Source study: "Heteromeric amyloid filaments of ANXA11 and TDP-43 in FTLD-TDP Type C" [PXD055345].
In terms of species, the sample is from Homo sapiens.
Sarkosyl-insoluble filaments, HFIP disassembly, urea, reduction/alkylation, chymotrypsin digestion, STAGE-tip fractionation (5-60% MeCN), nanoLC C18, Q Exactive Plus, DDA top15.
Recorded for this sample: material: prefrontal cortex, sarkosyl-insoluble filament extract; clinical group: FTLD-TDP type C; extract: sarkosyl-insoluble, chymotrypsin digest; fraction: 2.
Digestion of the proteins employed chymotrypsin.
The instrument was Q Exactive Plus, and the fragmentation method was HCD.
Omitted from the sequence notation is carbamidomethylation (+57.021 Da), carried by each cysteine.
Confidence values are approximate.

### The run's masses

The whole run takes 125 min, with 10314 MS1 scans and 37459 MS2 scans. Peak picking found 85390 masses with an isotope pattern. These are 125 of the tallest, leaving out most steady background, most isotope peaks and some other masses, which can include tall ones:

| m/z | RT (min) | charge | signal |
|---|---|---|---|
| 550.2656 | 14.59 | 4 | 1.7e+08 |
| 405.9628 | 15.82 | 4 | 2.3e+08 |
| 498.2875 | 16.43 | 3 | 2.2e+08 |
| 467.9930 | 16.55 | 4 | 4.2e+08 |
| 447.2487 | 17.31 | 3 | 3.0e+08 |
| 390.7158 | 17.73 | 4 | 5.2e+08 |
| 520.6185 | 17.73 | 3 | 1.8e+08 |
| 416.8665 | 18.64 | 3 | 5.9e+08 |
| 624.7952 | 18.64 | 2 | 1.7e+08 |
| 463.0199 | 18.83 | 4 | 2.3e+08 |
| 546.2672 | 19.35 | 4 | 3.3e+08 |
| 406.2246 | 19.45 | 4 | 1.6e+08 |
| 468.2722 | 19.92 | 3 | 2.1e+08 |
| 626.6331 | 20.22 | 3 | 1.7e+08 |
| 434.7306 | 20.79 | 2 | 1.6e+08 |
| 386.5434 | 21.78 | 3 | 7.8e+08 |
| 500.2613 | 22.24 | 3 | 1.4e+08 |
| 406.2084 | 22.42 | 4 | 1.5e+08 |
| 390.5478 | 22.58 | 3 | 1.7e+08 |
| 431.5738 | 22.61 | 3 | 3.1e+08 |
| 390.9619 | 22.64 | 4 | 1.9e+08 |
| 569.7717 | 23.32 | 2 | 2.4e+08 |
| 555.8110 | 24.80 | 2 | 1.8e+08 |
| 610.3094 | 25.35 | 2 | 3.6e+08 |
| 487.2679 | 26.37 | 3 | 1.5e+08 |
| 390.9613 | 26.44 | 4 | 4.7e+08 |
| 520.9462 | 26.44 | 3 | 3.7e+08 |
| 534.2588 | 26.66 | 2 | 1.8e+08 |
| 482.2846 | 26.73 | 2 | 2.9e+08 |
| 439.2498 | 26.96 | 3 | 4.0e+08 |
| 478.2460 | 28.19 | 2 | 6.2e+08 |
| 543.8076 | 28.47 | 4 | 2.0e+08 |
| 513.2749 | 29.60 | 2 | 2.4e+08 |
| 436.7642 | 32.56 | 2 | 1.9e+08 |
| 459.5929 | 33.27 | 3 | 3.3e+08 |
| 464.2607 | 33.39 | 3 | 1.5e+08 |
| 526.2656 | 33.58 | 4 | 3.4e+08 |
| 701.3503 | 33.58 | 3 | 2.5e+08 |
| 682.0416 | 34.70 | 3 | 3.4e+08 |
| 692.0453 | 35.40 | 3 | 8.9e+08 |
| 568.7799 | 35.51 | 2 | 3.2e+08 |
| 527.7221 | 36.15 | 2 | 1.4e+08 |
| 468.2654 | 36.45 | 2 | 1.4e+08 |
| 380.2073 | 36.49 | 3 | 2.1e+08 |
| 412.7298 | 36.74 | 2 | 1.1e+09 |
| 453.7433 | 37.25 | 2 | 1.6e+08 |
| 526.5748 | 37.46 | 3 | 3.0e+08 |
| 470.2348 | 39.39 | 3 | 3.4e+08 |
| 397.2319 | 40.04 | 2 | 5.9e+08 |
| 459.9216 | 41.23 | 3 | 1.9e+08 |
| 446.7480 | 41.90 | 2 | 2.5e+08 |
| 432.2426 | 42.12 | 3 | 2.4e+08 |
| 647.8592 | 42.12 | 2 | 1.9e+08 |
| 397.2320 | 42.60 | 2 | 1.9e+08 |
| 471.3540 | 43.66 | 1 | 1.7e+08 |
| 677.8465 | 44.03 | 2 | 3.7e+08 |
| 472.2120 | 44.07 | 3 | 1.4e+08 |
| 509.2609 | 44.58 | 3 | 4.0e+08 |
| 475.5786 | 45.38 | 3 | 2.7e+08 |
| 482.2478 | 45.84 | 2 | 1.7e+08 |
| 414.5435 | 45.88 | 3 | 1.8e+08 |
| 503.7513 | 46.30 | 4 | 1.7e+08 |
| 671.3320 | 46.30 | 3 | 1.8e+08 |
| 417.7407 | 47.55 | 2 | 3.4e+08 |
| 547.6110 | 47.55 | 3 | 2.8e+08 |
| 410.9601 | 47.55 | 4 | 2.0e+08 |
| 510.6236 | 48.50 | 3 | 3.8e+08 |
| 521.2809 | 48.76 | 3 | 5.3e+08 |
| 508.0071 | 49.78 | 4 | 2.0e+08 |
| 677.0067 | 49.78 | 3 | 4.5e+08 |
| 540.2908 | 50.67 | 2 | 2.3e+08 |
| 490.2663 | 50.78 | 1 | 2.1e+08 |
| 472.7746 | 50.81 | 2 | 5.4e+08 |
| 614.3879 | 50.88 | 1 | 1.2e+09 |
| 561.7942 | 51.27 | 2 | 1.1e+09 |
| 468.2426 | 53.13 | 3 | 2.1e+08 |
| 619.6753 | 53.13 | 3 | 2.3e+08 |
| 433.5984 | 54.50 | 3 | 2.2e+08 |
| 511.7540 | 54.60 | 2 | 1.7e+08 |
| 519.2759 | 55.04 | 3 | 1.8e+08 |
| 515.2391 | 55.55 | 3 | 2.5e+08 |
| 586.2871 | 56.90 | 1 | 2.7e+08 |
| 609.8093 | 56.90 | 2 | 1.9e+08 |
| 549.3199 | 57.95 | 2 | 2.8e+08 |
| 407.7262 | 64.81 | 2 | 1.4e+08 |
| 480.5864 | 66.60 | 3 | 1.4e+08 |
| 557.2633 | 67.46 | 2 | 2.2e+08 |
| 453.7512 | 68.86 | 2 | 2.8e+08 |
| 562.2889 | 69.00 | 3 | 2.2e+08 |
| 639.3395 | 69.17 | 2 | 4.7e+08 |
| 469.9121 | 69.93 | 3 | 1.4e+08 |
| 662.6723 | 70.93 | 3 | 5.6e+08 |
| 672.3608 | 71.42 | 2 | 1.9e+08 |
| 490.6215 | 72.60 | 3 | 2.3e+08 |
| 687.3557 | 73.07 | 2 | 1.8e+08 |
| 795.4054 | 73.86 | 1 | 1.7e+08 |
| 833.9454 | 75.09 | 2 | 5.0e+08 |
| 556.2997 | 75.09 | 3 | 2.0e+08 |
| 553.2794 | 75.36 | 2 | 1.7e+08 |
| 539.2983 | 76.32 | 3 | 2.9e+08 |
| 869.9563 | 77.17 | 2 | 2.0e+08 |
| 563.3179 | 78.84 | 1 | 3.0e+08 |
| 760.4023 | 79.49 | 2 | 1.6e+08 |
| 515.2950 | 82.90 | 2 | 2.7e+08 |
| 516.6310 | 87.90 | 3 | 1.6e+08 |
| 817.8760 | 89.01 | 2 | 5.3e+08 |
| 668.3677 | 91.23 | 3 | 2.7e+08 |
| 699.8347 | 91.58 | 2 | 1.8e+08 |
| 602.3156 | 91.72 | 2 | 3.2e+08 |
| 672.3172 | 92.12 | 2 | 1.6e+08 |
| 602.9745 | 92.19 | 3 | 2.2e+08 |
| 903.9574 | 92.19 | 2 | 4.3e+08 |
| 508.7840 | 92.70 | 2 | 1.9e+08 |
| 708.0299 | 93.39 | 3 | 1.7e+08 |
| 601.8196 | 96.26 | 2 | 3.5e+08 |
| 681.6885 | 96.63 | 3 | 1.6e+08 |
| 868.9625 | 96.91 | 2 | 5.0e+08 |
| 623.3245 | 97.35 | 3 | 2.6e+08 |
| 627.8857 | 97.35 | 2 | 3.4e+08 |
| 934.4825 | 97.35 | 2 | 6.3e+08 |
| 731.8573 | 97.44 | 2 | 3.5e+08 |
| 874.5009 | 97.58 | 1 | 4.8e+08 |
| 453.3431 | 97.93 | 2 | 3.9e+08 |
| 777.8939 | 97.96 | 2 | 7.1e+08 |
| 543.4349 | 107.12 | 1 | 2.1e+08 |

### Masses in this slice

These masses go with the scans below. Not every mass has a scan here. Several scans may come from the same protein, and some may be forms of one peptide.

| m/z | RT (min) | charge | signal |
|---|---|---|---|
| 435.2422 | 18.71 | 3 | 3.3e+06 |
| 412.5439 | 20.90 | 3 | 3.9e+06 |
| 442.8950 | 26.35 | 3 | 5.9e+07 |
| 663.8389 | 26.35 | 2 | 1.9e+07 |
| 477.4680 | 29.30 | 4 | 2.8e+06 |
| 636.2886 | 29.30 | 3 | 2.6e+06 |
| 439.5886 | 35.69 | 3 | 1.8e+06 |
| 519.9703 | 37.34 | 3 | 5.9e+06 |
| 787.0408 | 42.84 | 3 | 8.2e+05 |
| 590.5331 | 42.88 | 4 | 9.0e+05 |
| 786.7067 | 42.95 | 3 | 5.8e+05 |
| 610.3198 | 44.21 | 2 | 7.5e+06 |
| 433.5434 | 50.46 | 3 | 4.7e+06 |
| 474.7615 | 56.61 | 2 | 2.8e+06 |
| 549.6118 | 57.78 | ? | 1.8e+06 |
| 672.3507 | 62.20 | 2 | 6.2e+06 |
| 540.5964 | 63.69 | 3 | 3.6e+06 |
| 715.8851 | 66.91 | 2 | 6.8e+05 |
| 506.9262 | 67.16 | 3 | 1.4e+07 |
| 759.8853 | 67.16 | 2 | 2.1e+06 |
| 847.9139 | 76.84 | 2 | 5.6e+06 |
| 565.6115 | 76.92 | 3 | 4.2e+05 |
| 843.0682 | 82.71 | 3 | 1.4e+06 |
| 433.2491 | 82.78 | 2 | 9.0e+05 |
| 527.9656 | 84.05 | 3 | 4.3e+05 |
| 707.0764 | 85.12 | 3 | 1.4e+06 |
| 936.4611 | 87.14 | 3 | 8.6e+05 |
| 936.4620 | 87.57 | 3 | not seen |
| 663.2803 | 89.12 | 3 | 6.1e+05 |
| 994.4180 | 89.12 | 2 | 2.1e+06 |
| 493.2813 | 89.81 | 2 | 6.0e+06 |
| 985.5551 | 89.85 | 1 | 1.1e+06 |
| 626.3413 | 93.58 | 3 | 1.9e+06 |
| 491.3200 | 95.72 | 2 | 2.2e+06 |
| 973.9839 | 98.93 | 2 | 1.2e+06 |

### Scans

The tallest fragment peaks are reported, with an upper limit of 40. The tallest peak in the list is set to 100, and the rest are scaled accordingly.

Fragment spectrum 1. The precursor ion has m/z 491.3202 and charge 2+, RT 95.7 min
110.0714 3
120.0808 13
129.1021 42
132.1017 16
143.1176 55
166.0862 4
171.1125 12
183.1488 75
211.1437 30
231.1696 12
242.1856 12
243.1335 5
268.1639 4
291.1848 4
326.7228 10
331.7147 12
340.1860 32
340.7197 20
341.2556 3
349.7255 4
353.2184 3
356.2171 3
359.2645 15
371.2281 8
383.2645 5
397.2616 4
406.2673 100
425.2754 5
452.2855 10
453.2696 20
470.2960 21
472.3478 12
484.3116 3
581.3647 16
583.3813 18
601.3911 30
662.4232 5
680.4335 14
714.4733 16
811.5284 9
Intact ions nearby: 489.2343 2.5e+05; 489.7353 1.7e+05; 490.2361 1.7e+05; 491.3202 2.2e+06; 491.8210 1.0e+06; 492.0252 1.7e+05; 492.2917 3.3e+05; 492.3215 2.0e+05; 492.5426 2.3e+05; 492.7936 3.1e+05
Peak annotations: 132.1017 is y1, 231.1696 is y2, 359.2645 is y3, 472.3478 is y4, 601.3911 is y5, 714.4733 is y6, 811.5284 is y7, 406.2673 is y7^2, 171.1125 is b2, 268.1639 is b3, 341.2556 is y3-H2O, 583.3813 is y5-H2O, 397.2616 is y7-H2O^2, 143.1176 is a2, 183.1488 is internal LP-CO, 211.1437 is internal LP, 242.1856 is internal IK, 243.1335 is internal IE, 340.1860 is internal PIE, 353.2184 is internal EIK-H2O, 356.2171 is internal IEI, 371.2281 is internal EIK, 453.2696 is internal LPIE, 470.2960 is internal EIKV, 484.3116 is internal IEIK, 581.3647 is internal PIEIK, 680.4335 is internal PIEIKV
Possible sequences:
1) GLPIEIKVL, 99%

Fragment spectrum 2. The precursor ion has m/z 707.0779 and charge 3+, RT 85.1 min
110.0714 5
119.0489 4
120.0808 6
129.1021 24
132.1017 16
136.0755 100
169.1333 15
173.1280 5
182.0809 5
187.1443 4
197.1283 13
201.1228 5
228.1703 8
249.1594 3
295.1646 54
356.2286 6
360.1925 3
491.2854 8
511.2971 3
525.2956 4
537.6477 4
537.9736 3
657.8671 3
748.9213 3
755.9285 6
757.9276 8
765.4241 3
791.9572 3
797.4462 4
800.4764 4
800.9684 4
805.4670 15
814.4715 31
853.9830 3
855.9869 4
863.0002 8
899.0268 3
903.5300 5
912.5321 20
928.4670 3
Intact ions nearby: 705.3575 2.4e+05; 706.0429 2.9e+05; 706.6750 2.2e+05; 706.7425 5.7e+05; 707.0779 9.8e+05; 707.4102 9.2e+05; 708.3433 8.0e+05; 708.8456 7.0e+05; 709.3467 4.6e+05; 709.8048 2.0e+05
Peak annotations: 132.1017 is y1, 295.1646 is y2, 491.2854 is y4, 228.1703 is b2, 356.2286 is b3, 657.8671 is b12^2, 757.9276 is b14^2, 814.4715 is b15^2, 863.0002 is b16^2, 912.5321 is b17^2, 748.9213 is b14-H2O^2, 805.4670 is b15-H2O^2, 903.5300 is b17-H2O^2, 169.1333 is internal PV-CO, 173.1280 is internal VT-CO, 197.1283 is internal PV, 201.1228 is internal VT, 360.1925 is internal PVY, 136.0755 is immonium Y
Possible sequences:
1) VKQTNTEKKASVVTLPVYL with an M+1 precursor, 90%

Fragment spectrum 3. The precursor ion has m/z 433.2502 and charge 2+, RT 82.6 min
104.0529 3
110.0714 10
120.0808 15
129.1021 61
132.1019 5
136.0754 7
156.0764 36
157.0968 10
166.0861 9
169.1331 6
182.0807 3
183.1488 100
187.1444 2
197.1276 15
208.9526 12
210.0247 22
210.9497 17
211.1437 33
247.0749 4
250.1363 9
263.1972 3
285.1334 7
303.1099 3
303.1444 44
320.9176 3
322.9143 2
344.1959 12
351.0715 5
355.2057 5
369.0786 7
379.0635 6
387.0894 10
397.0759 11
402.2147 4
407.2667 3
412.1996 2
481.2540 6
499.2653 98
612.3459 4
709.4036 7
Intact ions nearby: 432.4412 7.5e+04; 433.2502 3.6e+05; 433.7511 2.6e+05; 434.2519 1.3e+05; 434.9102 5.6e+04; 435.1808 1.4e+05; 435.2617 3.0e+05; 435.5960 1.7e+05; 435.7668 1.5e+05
Peak annotations: 156.0764 is y1, 303.1444 is y2, 402.2147 is y3, 499.2653 is y4, 250.1363 is y4^2, 612.3459 is y5, 709.4036 is y6, 355.2057 is y6^2, 157.0968 is b2, 285.1334 is y2-H2O, 481.2540 is y4-H2O, 129.1021 is a2, 169.1331 is internal VP-CO, 183.1488 is internal PI-CO, 197.1276 is internal VP, 211.1437 is internal PI, 344.1959 is internal PVF, 407.2667 is internal VPIP, 110.0714 is immonium H, 120.0808 is immonium F
Possible sequences:
1) GVPIPVFH, 99%

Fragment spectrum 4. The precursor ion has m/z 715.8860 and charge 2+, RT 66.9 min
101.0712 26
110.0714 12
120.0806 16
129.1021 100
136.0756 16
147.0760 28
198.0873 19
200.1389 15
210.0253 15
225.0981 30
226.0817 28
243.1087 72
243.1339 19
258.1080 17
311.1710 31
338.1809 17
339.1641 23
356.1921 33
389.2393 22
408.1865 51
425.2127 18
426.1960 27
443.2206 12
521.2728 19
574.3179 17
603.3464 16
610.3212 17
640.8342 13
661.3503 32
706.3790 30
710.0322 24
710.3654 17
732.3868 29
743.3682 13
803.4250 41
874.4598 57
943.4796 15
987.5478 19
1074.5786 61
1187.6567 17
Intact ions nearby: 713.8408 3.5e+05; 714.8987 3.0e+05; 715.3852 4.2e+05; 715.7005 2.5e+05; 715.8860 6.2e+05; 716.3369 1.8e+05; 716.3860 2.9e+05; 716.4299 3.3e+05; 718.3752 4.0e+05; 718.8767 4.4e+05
Peak annotations: 389.2393 is y3, 574.3179 is y6, 661.3503 is y7, 732.3868 is y8, 803.4250 is y9, 874.4598 is y10, 987.5478 is y11, 1074.5786 is y12, 1187.6567 is y13, 243.1087 is b2, 356.1921 is b3, 443.2206 is b4, 243.1339 is y2-H2O, 225.0981 is b2-H2O, 226.0817 is b2-NH3, 338.1809 is b3-H2O, 339.1641 is b3-NH3, 425.2127 is b4-H2O, 426.1960 is b4-NH3, 610.3212 is b6-NH3, 640.8342 is b14-H2O^2, 101.0712 is a1, 706.3790 is precursor-H2O^2, 200.1389 is internal AK
Possible sequences:
1) QNISLAAASGGAKEL with an M+1 precursor, 99%

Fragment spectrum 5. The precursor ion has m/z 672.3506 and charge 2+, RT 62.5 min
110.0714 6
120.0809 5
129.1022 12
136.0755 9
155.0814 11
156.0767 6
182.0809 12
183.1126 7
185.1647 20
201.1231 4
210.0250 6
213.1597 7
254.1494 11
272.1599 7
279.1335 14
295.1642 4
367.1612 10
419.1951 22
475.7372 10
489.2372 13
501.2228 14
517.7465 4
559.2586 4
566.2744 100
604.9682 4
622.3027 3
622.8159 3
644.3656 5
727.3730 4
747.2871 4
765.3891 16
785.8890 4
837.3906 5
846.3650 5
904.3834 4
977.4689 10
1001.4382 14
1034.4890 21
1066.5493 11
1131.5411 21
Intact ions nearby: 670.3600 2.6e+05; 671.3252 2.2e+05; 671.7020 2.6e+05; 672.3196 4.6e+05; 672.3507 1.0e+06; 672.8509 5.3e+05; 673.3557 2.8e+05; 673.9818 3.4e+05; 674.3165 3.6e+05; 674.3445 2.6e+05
Peak annotations: 182.0809 is y1, 295.1642 is y2, 765.3891 is y6, 977.4689 is y8, 489.2372 is y8^2, 1034.4890 is y9, 517.7465 is y9^2, 1131.5411 is y10, 566.2744 is y10^2, 622.8159 is y11^2, 213.1597 is b2, 185.1647 is a2, 155.0814 is internal PG, 367.1612 is internal PGPD, 136.0755 is immonium Y
Possible sequences:
1) VLPGPDQRADLY, 99%

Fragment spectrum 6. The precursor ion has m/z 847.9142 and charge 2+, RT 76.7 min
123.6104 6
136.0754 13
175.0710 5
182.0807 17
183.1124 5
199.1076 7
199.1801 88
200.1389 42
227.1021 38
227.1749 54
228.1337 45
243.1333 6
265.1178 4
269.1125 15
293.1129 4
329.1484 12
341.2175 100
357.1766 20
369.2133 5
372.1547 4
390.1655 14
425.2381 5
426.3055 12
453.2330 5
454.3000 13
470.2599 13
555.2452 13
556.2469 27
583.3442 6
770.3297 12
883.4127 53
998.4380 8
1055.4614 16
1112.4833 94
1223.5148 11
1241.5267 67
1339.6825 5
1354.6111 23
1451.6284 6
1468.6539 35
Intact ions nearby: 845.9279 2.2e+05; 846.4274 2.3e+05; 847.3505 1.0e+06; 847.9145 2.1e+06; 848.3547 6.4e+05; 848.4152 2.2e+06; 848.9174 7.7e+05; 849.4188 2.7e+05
Peak annotations: 182.0807 is y1, 269.1125 is y2, 770.3297 is y6, 883.4127 is y7, 998.4380 is y8, 1055.4614 is y9, 1112.4833 is y10, 1241.5267 is y11, 1354.6111 is y12, 1468.6539 is y13, 227.1749 is b2, 341.2175 is b3, 454.3000 is b4, 583.3442 is b5, 1339.6825 is b12, 1223.5148 is y11-H2O, 1451.6284 is y13-NH3, 199.1801 is a2, 426.3055 is a4, 175.0710 is internal SS, 200.1389 is internal IN-CO, 228.1337 is internal IN, 243.1333 is internal LE, 357.1766 is internal NLE, 470.2599 is internal INLE, 136.0754 is immonium Y
Possible sequences:
1) LINLEGGDIREESSY, 99%

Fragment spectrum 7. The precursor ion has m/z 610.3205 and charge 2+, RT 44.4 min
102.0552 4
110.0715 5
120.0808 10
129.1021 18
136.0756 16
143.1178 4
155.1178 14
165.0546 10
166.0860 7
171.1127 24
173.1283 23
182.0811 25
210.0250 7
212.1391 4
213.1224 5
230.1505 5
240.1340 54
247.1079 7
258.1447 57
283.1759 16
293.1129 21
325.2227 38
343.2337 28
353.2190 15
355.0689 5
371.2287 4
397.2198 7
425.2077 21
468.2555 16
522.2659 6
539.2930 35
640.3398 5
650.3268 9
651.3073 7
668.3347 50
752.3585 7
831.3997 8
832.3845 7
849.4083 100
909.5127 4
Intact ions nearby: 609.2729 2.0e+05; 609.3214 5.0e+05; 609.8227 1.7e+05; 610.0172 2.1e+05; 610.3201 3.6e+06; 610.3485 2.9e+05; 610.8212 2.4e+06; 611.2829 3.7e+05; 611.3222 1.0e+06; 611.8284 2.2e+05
Peak annotations: 182.0811 is y1, 752.3585 is y7, 849.4083 is y8, 425.2077 is y8^2, 171.1127 is b2, 258.1447 is b3, 371.2287 is b4, 909.5127 is b10, 293.1129 is y2-H2O, 831.3997 is y8-H2O, 832.3845 is y8-NH3, 240.1340 is b3-H2O, 353.2190 is b4-H2O, 143.1178 is a2, 230.1505 is a3, 343.2337 is a4, 283.1759 is internal PGK, 397.2198 is internal PGKN, 468.2555 is internal PGKNA, 539.2930 is internal PGKNAA, 102.0552 is immonium E, 136.0756 is immonium Y
Possible sequences:
1) LGSIPGKNAAEY, 99%

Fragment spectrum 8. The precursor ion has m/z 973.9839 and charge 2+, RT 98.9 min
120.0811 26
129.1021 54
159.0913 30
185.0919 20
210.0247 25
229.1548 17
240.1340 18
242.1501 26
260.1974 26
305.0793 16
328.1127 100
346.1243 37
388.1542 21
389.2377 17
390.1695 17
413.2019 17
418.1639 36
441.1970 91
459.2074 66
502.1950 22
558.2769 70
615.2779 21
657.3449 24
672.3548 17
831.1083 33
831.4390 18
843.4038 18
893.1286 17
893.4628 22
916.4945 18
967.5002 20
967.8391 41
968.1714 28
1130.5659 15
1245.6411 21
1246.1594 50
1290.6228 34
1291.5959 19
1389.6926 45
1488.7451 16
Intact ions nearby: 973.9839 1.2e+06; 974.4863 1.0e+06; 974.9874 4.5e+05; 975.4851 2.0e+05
Peak annotations: 260.1974 is y2, 389.2377 is y3, 916.4945 is y8, 1290.6228 is y11, 1389.6926 is y12, 346.1243 is b3, 459.2074 is b4, 558.2769 is b5, 657.3449 is b6, 328.1127 is b3-H2O, 441.1970 is b4-H2O
Possible sequences:
1) [Acetyl]-SESLVVCDVAEDLVEKL, 90%

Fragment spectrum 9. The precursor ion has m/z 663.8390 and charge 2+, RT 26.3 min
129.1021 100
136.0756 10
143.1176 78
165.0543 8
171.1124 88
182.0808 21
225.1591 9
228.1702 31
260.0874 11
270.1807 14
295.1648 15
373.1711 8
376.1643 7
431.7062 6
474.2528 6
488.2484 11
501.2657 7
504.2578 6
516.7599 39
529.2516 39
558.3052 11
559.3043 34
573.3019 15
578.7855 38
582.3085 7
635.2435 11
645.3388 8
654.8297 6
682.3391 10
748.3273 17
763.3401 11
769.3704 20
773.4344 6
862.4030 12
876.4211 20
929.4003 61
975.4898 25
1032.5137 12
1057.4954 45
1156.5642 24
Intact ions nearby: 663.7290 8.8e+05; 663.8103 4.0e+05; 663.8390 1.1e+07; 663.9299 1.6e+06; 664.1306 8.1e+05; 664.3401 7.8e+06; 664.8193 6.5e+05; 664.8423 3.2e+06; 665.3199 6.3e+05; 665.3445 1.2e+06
Peak annotations: 182.0808 is y1, 295.1648 is y2, 682.3391 is y6, 769.3704 is y7, 929.4003 is y8, 1057.4954 is y9, 529.2516 is y9^2, 1156.5642 is y10, 578.7855 is y10^2, 171.1124 is b2, 270.1807 is b3, 558.3052 is b5, 645.3388 is b6, 773.4344 is b7, 1032.5137 is b10, 516.7599 is b10^2, 573.3019 is b11^2, 143.1176 is a2, 654.8297 is precursor-H2O^2, 228.1702 is internal VK, 260.0874 is internal SGD, 373.1711 is internal SGDL, 376.1643 is internal KCS, 504.2578 is internal KCSK, 136.0756 is immonium Y
Possible sequences:
1) AVVKCSKSGDLY, 98%

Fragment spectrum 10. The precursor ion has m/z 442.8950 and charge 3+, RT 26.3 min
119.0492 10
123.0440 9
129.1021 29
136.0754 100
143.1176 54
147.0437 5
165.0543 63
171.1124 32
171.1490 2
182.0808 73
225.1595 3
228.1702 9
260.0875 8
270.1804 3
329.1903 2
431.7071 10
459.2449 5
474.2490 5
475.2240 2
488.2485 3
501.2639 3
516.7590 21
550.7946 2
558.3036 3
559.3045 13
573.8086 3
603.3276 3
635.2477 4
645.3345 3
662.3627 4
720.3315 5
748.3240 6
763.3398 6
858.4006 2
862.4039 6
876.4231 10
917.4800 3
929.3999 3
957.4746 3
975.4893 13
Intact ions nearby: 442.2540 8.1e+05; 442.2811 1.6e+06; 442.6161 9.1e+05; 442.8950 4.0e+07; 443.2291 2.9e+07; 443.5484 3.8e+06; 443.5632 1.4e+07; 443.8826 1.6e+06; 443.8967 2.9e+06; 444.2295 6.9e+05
The same neutral mass as scan 9, in a different charge state and at about the same time. The peaks in common include scan 9's b2, b3, b5, b6, b10^2, y1 and y8.
Peak annotations: 182.0808 is y1, 929.3999 is y8, 171.1124 is b2, 270.1804 is b3, 558.3036 is b5, 645.3345 is b6, 917.4800 is b9, 459.2449 is b9^2, 516.7590 is b10^2, 143.1176 is a2, 228.1702 is internal VK, 260.0875 is internal SGD, 136.0754 is immonium Y
Possible sequences:
1) AVVKCSKSGDLY, 99%

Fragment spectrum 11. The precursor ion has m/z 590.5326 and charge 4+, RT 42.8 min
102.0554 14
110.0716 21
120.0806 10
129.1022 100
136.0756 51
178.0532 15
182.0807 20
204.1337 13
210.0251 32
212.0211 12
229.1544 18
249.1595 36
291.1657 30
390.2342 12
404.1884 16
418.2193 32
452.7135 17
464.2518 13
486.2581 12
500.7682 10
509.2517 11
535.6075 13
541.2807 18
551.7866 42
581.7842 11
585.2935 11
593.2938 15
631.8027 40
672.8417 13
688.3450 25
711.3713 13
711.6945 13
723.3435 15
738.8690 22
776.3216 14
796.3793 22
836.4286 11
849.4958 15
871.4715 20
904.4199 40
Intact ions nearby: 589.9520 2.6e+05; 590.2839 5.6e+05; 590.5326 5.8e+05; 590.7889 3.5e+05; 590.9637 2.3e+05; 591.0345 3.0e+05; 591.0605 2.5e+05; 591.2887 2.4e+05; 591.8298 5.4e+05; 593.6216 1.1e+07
Peak annotations: 204.1337 is y2, 291.1657 is y3, 390.2342 is y4, 551.7866 is y10^2, 631.8027 is y11^2, 688.3450 is y12^2, 738.8690 is y13^2, 796.3793 is y14^2, 464.2518 is b4, 593.2938 is b5, 129.1022 is y1-H2O, 102.0554 is immonium E, 136.0756 is immonium Y
Possible sequences:
1) KYTAESSDTLCPRCAEVVSGK with an M+1 precursor, 99%

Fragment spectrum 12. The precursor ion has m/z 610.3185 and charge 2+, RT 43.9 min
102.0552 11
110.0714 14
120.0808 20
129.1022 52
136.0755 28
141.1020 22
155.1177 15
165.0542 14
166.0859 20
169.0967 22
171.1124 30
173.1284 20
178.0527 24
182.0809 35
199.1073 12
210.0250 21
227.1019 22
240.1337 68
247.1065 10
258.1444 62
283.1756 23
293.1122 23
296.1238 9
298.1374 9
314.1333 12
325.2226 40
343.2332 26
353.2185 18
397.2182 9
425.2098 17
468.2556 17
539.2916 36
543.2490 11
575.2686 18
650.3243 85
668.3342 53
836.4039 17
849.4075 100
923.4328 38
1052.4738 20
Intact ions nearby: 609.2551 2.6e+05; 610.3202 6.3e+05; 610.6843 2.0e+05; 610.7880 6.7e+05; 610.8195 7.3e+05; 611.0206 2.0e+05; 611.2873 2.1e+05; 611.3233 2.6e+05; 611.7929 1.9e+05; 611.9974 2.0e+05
The same precursor as scan 7. The peaks in common include that scan's b2, b3, y1, y8 and y8^2.
Peak annotations: 182.0809 is y1, 849.4075 is y8, 425.2098 is y8^2, 171.1124 is b2, 258.1444 is b3, 293.1122 is y2-H2O, 240.1337 is b3-H2O, 353.2185 is b4-H2O, 283.1756 is internal PGK, 397.2182 is internal PGKN, 468.2556 is internal PGKNA, 539.2916 is internal PGKNAA, 102.0552 is immonium E, 136.0755 is immonium Y
Possible sequences:
1) LGSIPGKNAAEY, 90%

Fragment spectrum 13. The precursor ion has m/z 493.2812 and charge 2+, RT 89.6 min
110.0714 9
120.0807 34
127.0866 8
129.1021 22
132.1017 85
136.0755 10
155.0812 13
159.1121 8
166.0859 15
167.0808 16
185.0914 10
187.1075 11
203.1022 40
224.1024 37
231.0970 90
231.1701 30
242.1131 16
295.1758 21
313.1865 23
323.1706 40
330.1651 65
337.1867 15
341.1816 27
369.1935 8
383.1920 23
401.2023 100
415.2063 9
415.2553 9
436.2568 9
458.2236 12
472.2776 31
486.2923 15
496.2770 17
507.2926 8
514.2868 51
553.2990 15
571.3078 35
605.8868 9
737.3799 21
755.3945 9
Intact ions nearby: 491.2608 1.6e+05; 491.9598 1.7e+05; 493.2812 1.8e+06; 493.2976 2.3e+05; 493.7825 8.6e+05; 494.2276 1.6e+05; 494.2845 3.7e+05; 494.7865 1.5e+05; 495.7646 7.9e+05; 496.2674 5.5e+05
Peak annotations: 132.1017 is y1, 231.1701 is y2, 415.2553 is y4, 472.2776 is y5, 231.0970 is b2, 330.1651 is b3, 401.2023 is b4, 514.2868 is b5, 571.3078 is b6, 755.3945 is b8, 383.1920 is b4-H2O, 496.2770 is b5-H2O, 553.2990 is b6-H2O, 737.3799 is b8-H2O, 203.1022 is a2, 486.2923 is a5, 127.0866 is internal GP-CO, 155.0812 is internal GP, 159.1121 is internal SV-CO, 167.0808 is internal PS-H2O, 185.0914 is internal PS, 187.1075 is internal SV, 224.1024 is internal GPS-H2O, 242.1131 is internal GPS, 341.1816 is internal GPSV
Possible sequences:
1) TEVAIGPSVL, 99%

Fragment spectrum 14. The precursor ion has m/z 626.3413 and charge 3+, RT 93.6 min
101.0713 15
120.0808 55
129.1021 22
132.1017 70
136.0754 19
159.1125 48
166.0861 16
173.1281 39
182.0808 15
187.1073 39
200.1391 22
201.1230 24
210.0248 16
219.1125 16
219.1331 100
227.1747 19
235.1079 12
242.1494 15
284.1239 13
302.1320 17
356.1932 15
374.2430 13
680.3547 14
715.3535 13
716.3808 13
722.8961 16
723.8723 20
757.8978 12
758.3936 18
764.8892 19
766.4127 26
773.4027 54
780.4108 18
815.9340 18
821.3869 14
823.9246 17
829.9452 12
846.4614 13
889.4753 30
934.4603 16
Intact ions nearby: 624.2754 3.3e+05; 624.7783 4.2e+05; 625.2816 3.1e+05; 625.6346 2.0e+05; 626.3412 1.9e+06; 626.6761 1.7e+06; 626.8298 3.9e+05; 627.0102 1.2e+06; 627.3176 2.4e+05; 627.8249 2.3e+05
Peak annotations: 132.1017 is y1, 219.1331 is y2, 889.4753 is y15^2, 187.1073 is b2, 302.1320 is b3, 934.4603 is b8, 716.3808 is b12^2, 773.4027 is b13^2, 829.9452 is b14^2, 201.1230 is y2-H2O, 284.1239 is b3-H2O, 764.8892 is b13-NH3^2, 159.1125 is a2, 235.1079 is internal FS, 242.1494 is internal QL, 356.1932 is internal LQN, 101.0713 is immonium Q, 120.0808 is immonium F
Possible sequences:
1) VSDFSERIKQLQNISL, 99%

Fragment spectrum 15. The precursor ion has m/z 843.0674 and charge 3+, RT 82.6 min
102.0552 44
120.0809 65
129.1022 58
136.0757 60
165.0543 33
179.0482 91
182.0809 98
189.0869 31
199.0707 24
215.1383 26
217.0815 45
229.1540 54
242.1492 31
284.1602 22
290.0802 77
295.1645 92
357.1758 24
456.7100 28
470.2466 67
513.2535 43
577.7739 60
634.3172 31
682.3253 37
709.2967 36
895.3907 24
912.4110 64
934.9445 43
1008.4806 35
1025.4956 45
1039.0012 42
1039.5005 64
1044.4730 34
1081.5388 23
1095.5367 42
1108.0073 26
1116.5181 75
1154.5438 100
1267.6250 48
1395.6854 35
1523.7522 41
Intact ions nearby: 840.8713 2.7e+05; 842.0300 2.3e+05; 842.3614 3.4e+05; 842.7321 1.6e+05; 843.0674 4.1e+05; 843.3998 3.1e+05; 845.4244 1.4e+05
Peak annotations: 182.0809 is y1, 295.1645 is y2, 470.2466 is b4, 682.3253 is b6, 912.4110 is b8, 456.7100 is b8^2, 1025.4956 is b9, 513.2535 is b9^2, 1154.5438 is b10, 577.7739 is b10^2, 1267.6250 is b11, 634.3172 is b11^2, 1395.6854 is b12, 1523.7522 is b13, 934.9445 is b16^2, 1008.4806 is b17^2, 1116.5181 is b19^2, 895.3907 is b8-NH3, 1108.0073 is b19-NH3^2, 189.0869 is internal DT-CO, 199.0707 is internal DT-H2O, 217.0815 is internal DT, 242.1492 is internal IQ, 102.0552 is immonium E, 120.0809 is immonium F, 136.0757 is immonium Y
Possible sequences:
1) GRQQPDTELEIQQKCGFSELY with an M+1 precursor, 99%

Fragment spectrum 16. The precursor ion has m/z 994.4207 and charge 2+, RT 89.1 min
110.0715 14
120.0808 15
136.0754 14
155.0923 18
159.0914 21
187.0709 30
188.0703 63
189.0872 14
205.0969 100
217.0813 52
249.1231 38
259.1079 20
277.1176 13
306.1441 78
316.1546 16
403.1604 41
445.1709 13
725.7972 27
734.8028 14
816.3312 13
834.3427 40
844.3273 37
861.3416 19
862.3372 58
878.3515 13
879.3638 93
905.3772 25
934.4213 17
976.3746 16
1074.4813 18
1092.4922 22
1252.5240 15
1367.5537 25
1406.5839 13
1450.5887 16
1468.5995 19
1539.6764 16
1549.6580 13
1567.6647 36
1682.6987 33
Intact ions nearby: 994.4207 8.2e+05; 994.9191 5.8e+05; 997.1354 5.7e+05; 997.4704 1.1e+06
Peak annotations: 205.0969 is y1, 306.1441 is y2, 277.1176 is b2, 934.4213 is b8, 1092.4922 is b10, 1252.5240 is b11, 1367.5537 is b12, 1468.5995 is b13, 734.8028 is b13^2, 1567.6647 is b14, 1682.6987 is b15, 403.1604 is y3-H2O, 259.1079 is b2-H2O, 445.1709 is b4-H2O, 1074.4813 is b10-H2O, 1450.5887 is b13-H2O, 725.7972 is b13-H2O^2, 1549.6580 is b14-H2O, 249.1231 is a2, 1539.6764 is a14, 187.0709 is internal GE, 189.0872 is internal ES-CO, 217.0813 is internal ES, 120.0808 is immonium F, 159.0914 is immonium W
Possible sequences:
1) EFGESDLRSACDTVDTW, 99%

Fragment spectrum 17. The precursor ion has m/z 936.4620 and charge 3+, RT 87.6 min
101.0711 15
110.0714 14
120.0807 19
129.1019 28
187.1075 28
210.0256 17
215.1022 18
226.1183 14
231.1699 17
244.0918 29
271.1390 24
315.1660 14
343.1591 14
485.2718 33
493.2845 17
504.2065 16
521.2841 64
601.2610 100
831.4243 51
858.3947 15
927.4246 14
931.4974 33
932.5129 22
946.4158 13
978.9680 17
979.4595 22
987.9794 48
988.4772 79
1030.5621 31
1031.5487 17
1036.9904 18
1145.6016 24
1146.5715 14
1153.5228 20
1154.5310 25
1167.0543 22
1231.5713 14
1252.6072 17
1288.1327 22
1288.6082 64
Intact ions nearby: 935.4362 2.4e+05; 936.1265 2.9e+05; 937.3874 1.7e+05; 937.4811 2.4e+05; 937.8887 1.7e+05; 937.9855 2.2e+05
Peak annotations: 231.1699 is y2, 831.4243 is y8, 271.1390 is b3, 521.2841 is b5, 931.4974 is b9, 1030.5621 is b10, 1145.6016 is b11, 987.9794 is b19^2, 978.9680 is b19-H2O^2, 979.4595 is b19-NH3^2, 493.2845 is a5, 244.0918 is internal GAD, 343.1591 is internal GADV, 504.2065 is internal PYGAD, 601.2610 is internal PPYGAD, 101.0711 is immonium Q, 110.0714 is immonium H, 988.4772 is b19^2 isotope
Possible sequences:
1) GNVIHPDVVVN[Deamidated]GGQDQSKEPPYGADVL with an M+2 precursor, 90%

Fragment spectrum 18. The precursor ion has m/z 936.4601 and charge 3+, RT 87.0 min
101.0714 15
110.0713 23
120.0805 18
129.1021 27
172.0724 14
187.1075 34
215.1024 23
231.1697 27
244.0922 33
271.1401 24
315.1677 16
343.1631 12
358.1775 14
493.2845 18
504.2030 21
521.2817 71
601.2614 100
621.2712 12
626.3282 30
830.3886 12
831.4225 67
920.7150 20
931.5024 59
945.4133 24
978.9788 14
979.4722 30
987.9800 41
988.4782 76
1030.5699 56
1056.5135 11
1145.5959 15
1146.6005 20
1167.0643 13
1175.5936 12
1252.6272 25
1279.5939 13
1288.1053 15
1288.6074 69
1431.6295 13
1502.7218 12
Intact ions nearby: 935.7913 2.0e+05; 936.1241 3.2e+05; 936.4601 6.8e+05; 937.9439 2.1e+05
Peak annotations: 231.1697 is y2, 831.4225 is y8, 1175.5936 is y11, 172.0724 is b2, 271.1401 is b3, 521.2817 is b5, 931.5024 is b9, 1030.5699 is b10, 1145.5959 is b11, 1502.7218 is b15, 987.9800 is b19^2, 1288.1053 is b25^2, 358.1775 is b7-H2O^2, 978.9788 is b19-H2O^2, 979.4722 is b19-NH3^2, 1279.5939 is b25-NH3^2, 493.2845 is a5, 187.1075 is internal DV-CO, 215.1024 is internal DV, 244.0922 is internal QD, 343.1631 is internal GADV, 601.2614 is internal PPYGAD, 101.0714 is immonium Q, 110.0713 is immonium H, 988.4782 is b19^2 isotope, 1146.6005 is b11 isotope, 1288.6074 is b25^2 isotope
Possible sequences:
1) GNVIHPDVVVN[Deamidated]GGQDQSKEPPYGADVL with an M+2 precursor, 90%

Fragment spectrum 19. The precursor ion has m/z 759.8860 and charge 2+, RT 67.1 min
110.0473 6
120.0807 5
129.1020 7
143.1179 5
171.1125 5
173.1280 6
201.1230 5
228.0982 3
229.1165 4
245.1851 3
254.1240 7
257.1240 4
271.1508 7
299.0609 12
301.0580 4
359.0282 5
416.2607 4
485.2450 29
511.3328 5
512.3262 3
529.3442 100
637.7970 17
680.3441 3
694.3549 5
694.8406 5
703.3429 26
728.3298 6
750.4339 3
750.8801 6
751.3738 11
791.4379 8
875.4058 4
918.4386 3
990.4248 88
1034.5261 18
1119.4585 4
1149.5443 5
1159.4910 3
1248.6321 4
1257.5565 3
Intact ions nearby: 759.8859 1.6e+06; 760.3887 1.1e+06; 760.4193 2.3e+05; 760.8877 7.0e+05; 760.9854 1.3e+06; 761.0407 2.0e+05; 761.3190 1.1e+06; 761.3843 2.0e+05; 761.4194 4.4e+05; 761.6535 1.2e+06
Peak annotations: 245.1851 is y2, 529.3442 is y4, 791.4379 is y6, 1034.5261 is y8, 1149.5443 is y9, 271.1508 is b3, 485.2450 is b5, 728.3298 is b7, 875.4058 is b8, 990.4248 is b9, 637.7970 is b11^2, 511.3328 is y4-H2O, 694.3549 is y11-NH3^2, 254.1240 is b3-NH3, 1257.5565 is b11-NH3, 750.8801 is precursor-H2O^2, 751.3738 is precursor-NH3^2, 120.0807 is immonium F
Possible sequences:
1) GGRVDNEFDQRLL, 99%

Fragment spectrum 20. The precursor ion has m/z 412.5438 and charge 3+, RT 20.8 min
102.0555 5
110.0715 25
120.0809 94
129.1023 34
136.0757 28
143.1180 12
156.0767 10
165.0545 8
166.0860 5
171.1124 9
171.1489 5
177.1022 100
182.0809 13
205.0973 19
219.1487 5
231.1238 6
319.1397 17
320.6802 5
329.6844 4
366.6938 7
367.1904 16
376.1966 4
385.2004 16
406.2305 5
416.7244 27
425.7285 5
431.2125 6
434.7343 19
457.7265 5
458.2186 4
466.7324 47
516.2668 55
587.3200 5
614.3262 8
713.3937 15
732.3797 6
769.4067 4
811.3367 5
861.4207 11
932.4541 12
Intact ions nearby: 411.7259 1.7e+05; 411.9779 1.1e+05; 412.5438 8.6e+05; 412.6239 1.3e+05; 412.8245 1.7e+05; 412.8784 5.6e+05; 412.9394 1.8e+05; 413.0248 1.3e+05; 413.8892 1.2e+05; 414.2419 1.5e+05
Peak annotations: 182.0809 is y1, 319.1397 is y2, 732.3797 is y5, 366.6938 is y5^2, 861.4207 is y6, 431.2125 is y6^2, 932.4541 is y7, 466.7324 is y7^2, 516.2668 is y8^2, 205.0973 is b2, 457.7265 is y7-H2O^2, 458.2186 is y7-NH3^2, 177.1022 is a2, 143.1180 is internal VA-CO, 171.1124 is internal VA, 102.0555 is immonium E, 110.0715 is immonium H, 120.0809 is immonium F, 136.0757 is immonium Y
Possible sequences:
1) GFVAEERKHY, 99%

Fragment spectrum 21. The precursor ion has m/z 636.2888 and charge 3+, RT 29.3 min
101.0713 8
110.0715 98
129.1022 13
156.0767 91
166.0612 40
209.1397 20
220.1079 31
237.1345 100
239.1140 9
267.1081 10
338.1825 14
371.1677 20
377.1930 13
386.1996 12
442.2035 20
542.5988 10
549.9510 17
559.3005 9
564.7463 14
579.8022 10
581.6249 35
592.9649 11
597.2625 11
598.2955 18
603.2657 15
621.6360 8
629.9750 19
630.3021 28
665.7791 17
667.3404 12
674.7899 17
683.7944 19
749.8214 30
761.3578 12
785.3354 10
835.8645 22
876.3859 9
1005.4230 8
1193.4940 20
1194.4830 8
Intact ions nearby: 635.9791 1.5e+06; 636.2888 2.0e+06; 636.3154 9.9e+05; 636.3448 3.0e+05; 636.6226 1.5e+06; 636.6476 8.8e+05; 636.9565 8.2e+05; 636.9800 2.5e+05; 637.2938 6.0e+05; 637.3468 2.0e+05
Peak annotations: 156.0767 is y1, 371.1677 is y3, 442.2035 is y4, 598.2955 is y6, 761.3578 is y7, 876.3859 is y8, 1005.4230 is y9, 1193.4940 is y11, 665.7791 is y12^2, 749.8214 is y14^2, 785.3354 is y15^2, 835.8645 is y16^2, 603.2657 is y17^3, 237.1345 is b2, 338.1825 is b3, 386.1996 is b8^2, 683.7944 is b13^2, 267.1081 is y2-NH3, 559.3005 is b6-H2O, 377.1930 is b8-H2O^2, 564.7463 is b11-H2O^2, 674.7899 is b13-H2O^2, 209.1397 is a2, 239.1140 is internal HT, 101.0713 is immonium Q, 110.0715 is immonium H
Possible sequences:
1) VHTAPAHGMEDYGVASQH, 99%

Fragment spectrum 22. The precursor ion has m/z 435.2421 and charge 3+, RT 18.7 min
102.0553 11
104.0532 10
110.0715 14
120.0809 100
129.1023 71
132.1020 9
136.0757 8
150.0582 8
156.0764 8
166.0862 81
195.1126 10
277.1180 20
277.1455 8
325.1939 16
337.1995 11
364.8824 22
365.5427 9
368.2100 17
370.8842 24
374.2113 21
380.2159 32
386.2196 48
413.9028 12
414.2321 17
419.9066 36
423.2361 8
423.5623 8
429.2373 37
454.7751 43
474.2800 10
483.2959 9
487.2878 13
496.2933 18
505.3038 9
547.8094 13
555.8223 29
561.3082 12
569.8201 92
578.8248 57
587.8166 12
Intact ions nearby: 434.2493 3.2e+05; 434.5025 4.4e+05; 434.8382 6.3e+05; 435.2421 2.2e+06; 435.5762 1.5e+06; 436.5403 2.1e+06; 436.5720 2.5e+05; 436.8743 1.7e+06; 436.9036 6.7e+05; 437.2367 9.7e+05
Peak annotations: 166.0862 is y1, 277.1455 is b4^2, 454.7751 is b7^2, 505.3038 is b8^2, 569.8201 is b9^2, 277.1180 is y2-H2O, 496.2933 is b8-H2O^2, 561.3082 is b9-NH3^2, 429.2373 is precursor-H2O^3, 102.0553 is immonium E, 120.0809 is immonium F
Possible sequences:
1) [Gln->pyro-Glu]-QRERKVKTEF, 90%

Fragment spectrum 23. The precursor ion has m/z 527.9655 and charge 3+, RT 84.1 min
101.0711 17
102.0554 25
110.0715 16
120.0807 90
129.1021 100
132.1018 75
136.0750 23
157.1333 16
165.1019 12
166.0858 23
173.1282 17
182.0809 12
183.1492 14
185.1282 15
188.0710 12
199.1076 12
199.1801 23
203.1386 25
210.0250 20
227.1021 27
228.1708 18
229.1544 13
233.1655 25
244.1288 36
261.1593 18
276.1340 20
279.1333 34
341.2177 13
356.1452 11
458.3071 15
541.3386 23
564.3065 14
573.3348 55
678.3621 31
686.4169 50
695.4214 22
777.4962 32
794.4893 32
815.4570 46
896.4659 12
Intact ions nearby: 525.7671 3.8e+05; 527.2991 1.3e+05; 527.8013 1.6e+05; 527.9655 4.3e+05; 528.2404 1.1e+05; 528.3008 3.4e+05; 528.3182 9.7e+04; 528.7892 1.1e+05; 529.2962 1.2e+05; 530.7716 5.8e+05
Peak annotations: 132.1018 is y1, 203.1386 is y2, 458.3071 is y4, 573.3348 is y5, 686.4169 is y6, 815.4570 is y7, 228.1708 is b2, 541.3386 is b5, 896.4659 is b8, 185.1282 is y2-H2O, 356.1452 is internal EPE, 102.0554 is immonium E
Possible sequences:
1) VKALEPEELDRVAL, 99%

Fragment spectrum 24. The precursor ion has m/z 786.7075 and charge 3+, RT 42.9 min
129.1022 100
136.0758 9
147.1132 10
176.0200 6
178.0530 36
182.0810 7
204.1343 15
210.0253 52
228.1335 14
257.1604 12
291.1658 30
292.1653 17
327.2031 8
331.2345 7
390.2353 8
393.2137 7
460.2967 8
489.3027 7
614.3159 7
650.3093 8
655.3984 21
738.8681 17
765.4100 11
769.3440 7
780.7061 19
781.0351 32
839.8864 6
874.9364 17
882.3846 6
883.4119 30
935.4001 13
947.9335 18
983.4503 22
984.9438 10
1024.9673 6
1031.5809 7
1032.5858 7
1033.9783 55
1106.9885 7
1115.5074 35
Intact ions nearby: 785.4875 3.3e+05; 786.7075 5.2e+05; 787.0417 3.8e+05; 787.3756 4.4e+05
Peak annotations: 147.1132 is y1, 204.1343 is y2, 291.1658 is y3, 390.2353 is y4, 489.3027 is y5, 738.8681 is y13^2, 883.4119 is y16^2, 947.9335 is y17^2, 1033.9783 is y19^2, 1115.5074 is y20^2, 292.1653 is b2, 393.2137 is b3, 882.3846 is b8, 935.4001 is b16^2, 984.9438 is b17^2, 129.1022 is y1-H2O, 1024.9673 is y19-H2O^2, 1106.9885 is y20-NH3^2, 780.7061 is precursor-H2O^3, 781.0351 is precursor-NH3^3, 136.0758 is immonium Y
Possible sequences:
1) KYTAESSDTLCPRCAEVVSGK, 99%

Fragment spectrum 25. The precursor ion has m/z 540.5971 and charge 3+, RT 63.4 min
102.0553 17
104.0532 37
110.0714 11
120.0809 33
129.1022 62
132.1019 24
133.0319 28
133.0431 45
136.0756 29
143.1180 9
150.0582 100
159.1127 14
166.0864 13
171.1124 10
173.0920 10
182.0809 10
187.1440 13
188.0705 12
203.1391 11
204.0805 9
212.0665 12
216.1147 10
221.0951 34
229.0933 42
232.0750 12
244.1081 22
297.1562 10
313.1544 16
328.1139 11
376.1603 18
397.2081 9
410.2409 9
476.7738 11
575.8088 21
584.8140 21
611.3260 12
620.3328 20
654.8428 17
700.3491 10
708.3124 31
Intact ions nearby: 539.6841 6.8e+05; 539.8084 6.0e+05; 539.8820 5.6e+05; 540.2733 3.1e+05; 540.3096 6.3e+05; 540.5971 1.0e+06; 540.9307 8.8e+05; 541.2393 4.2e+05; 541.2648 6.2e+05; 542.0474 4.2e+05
Peak annotations: 150.0582 is y1, 221.0951 is y2, 129.1022 is b2^2, 476.7738 is b9^2, 584.8140 is b11^2, 620.3328 is b12^2, 700.3491 is b13^2, 575.8088 is b11-H2O^2, 611.3260 is b12-H2O^2, 397.2081 is internal PGLE, 102.0553 is immonium E, 104.0532 is immonium M, 133.0431 is immonium C(cam)
Possible sequences:
1) KKPGLEEAVESACAM, 90%

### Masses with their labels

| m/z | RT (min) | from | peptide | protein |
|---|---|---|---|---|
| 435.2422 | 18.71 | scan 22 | [Gln->pyro-Glu]-QRERKVKTEF | IARS2 |
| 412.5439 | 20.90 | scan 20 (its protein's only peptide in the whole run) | GFVAEERKHY | UNG (rests on one peptide) |
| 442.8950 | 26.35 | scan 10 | AVVKCSKSGDLY | IARS2 |
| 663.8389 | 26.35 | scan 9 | AVVKCSKSGDLY | IARS2 |
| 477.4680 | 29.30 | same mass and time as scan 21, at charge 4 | VHTAPAHGMEDYGVASQH | IARS2 |
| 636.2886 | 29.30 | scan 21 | VHTAPAHGMEDYGVASQH | IARS2 |
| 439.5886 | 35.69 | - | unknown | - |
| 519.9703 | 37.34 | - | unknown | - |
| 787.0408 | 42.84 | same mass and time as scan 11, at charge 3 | KYTAESSDTLCPRCAEVVSGK with an M+1 precursor | IARS2 |
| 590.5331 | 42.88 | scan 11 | KYTAESSDTLCPRCAEVVSGK with an M+1 precursor | IARS2 |
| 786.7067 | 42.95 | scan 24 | KYTAESSDTLCPRCAEVVSGK | IARS2 |
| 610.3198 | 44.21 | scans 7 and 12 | LGSIPGKNAAEY | IARS2 |
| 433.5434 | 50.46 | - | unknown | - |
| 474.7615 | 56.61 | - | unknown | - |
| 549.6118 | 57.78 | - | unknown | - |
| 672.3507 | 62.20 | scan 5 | VLPGPDQRADLY | IARS2 |
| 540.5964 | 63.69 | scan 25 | KKPGLEEAVESACAM | IARS2 |
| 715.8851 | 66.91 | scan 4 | QNISLAAASGGAKEL with an M+1 precursor | DYNC1H1 |
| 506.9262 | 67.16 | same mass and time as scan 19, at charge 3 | GGRVDNEFDQRLL | DYNC1H1 |
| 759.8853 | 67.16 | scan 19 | GGRVDNEFDQRLL | DYNC1H1 |
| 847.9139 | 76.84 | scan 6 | LINLEGGDIREESSY | IARS2 |
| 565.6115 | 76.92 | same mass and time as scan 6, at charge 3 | LINLEGGDIREESSY | IARS2 |
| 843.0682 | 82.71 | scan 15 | GRQQPDTELEIQQKCGFSELY with an M+1 precursor | IARS2 |
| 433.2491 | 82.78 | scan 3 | GVPIPVFH | IARS2 |
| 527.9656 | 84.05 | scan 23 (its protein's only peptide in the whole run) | VKALEPEELDRVAL | NDN (rests on one peptide) |
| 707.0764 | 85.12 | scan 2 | VKQTNTEKKASVVTLPVYL with an M+1 precursor | DYNC1H1 |
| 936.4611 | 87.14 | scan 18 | GNVIHPDVVVN[Deamidated]GGQDQSKEPPYGADVL with an M+2 precursor | IARS2 |
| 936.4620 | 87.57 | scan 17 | GNVIHPDVVVN[Deamidated]GGQDQSKEPPYGADVL with an M+2 precursor | IARS2 |
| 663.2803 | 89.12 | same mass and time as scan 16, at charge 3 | EFGESDLRSACDTVDTW | DYNC1H1 |
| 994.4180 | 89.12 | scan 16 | EFGESDLRSACDTVDTW | DYNC1H1 |
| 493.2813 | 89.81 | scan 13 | TEVAIGPSVL | IARS2 |
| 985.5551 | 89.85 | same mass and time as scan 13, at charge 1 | TEVAIGPSVL | IARS2 |
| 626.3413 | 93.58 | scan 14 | VSDFSERIKQLQNISL | DYNC1H1 |
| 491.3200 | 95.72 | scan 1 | GLPIEIKVL | IARS2 |
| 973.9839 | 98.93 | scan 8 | [Acetyl]-SESLVVCDVAEDLVEKL | GMFB |

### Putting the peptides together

- Scans 1, 3, 5, 6, 7, 9, 10, 11, 12, 13, 15, 17, 18, 21, 22, 24 and 25: 13 peptides of Isoleucine--tRNA ligase, mitochondrial (IARS2, Q9NSE4). These scans cover residues 77-97, 100-109, 157-165, 319-330, 391-408, 529-536, 610-621, 670-696, 707-716, 871-885, 890-901, 961-975 and 992-1012 of its 1012 residues.
- Scans 2, 4, 14, 16 and 19: 5 peptides of Cytoplasmic dynein 1 heavy chain 1 (DYNC1H1, Q14204). These scans cover residues 4206-4222, 4253-4265, 4479-4504 and 4593-4611 of its 4646 residues.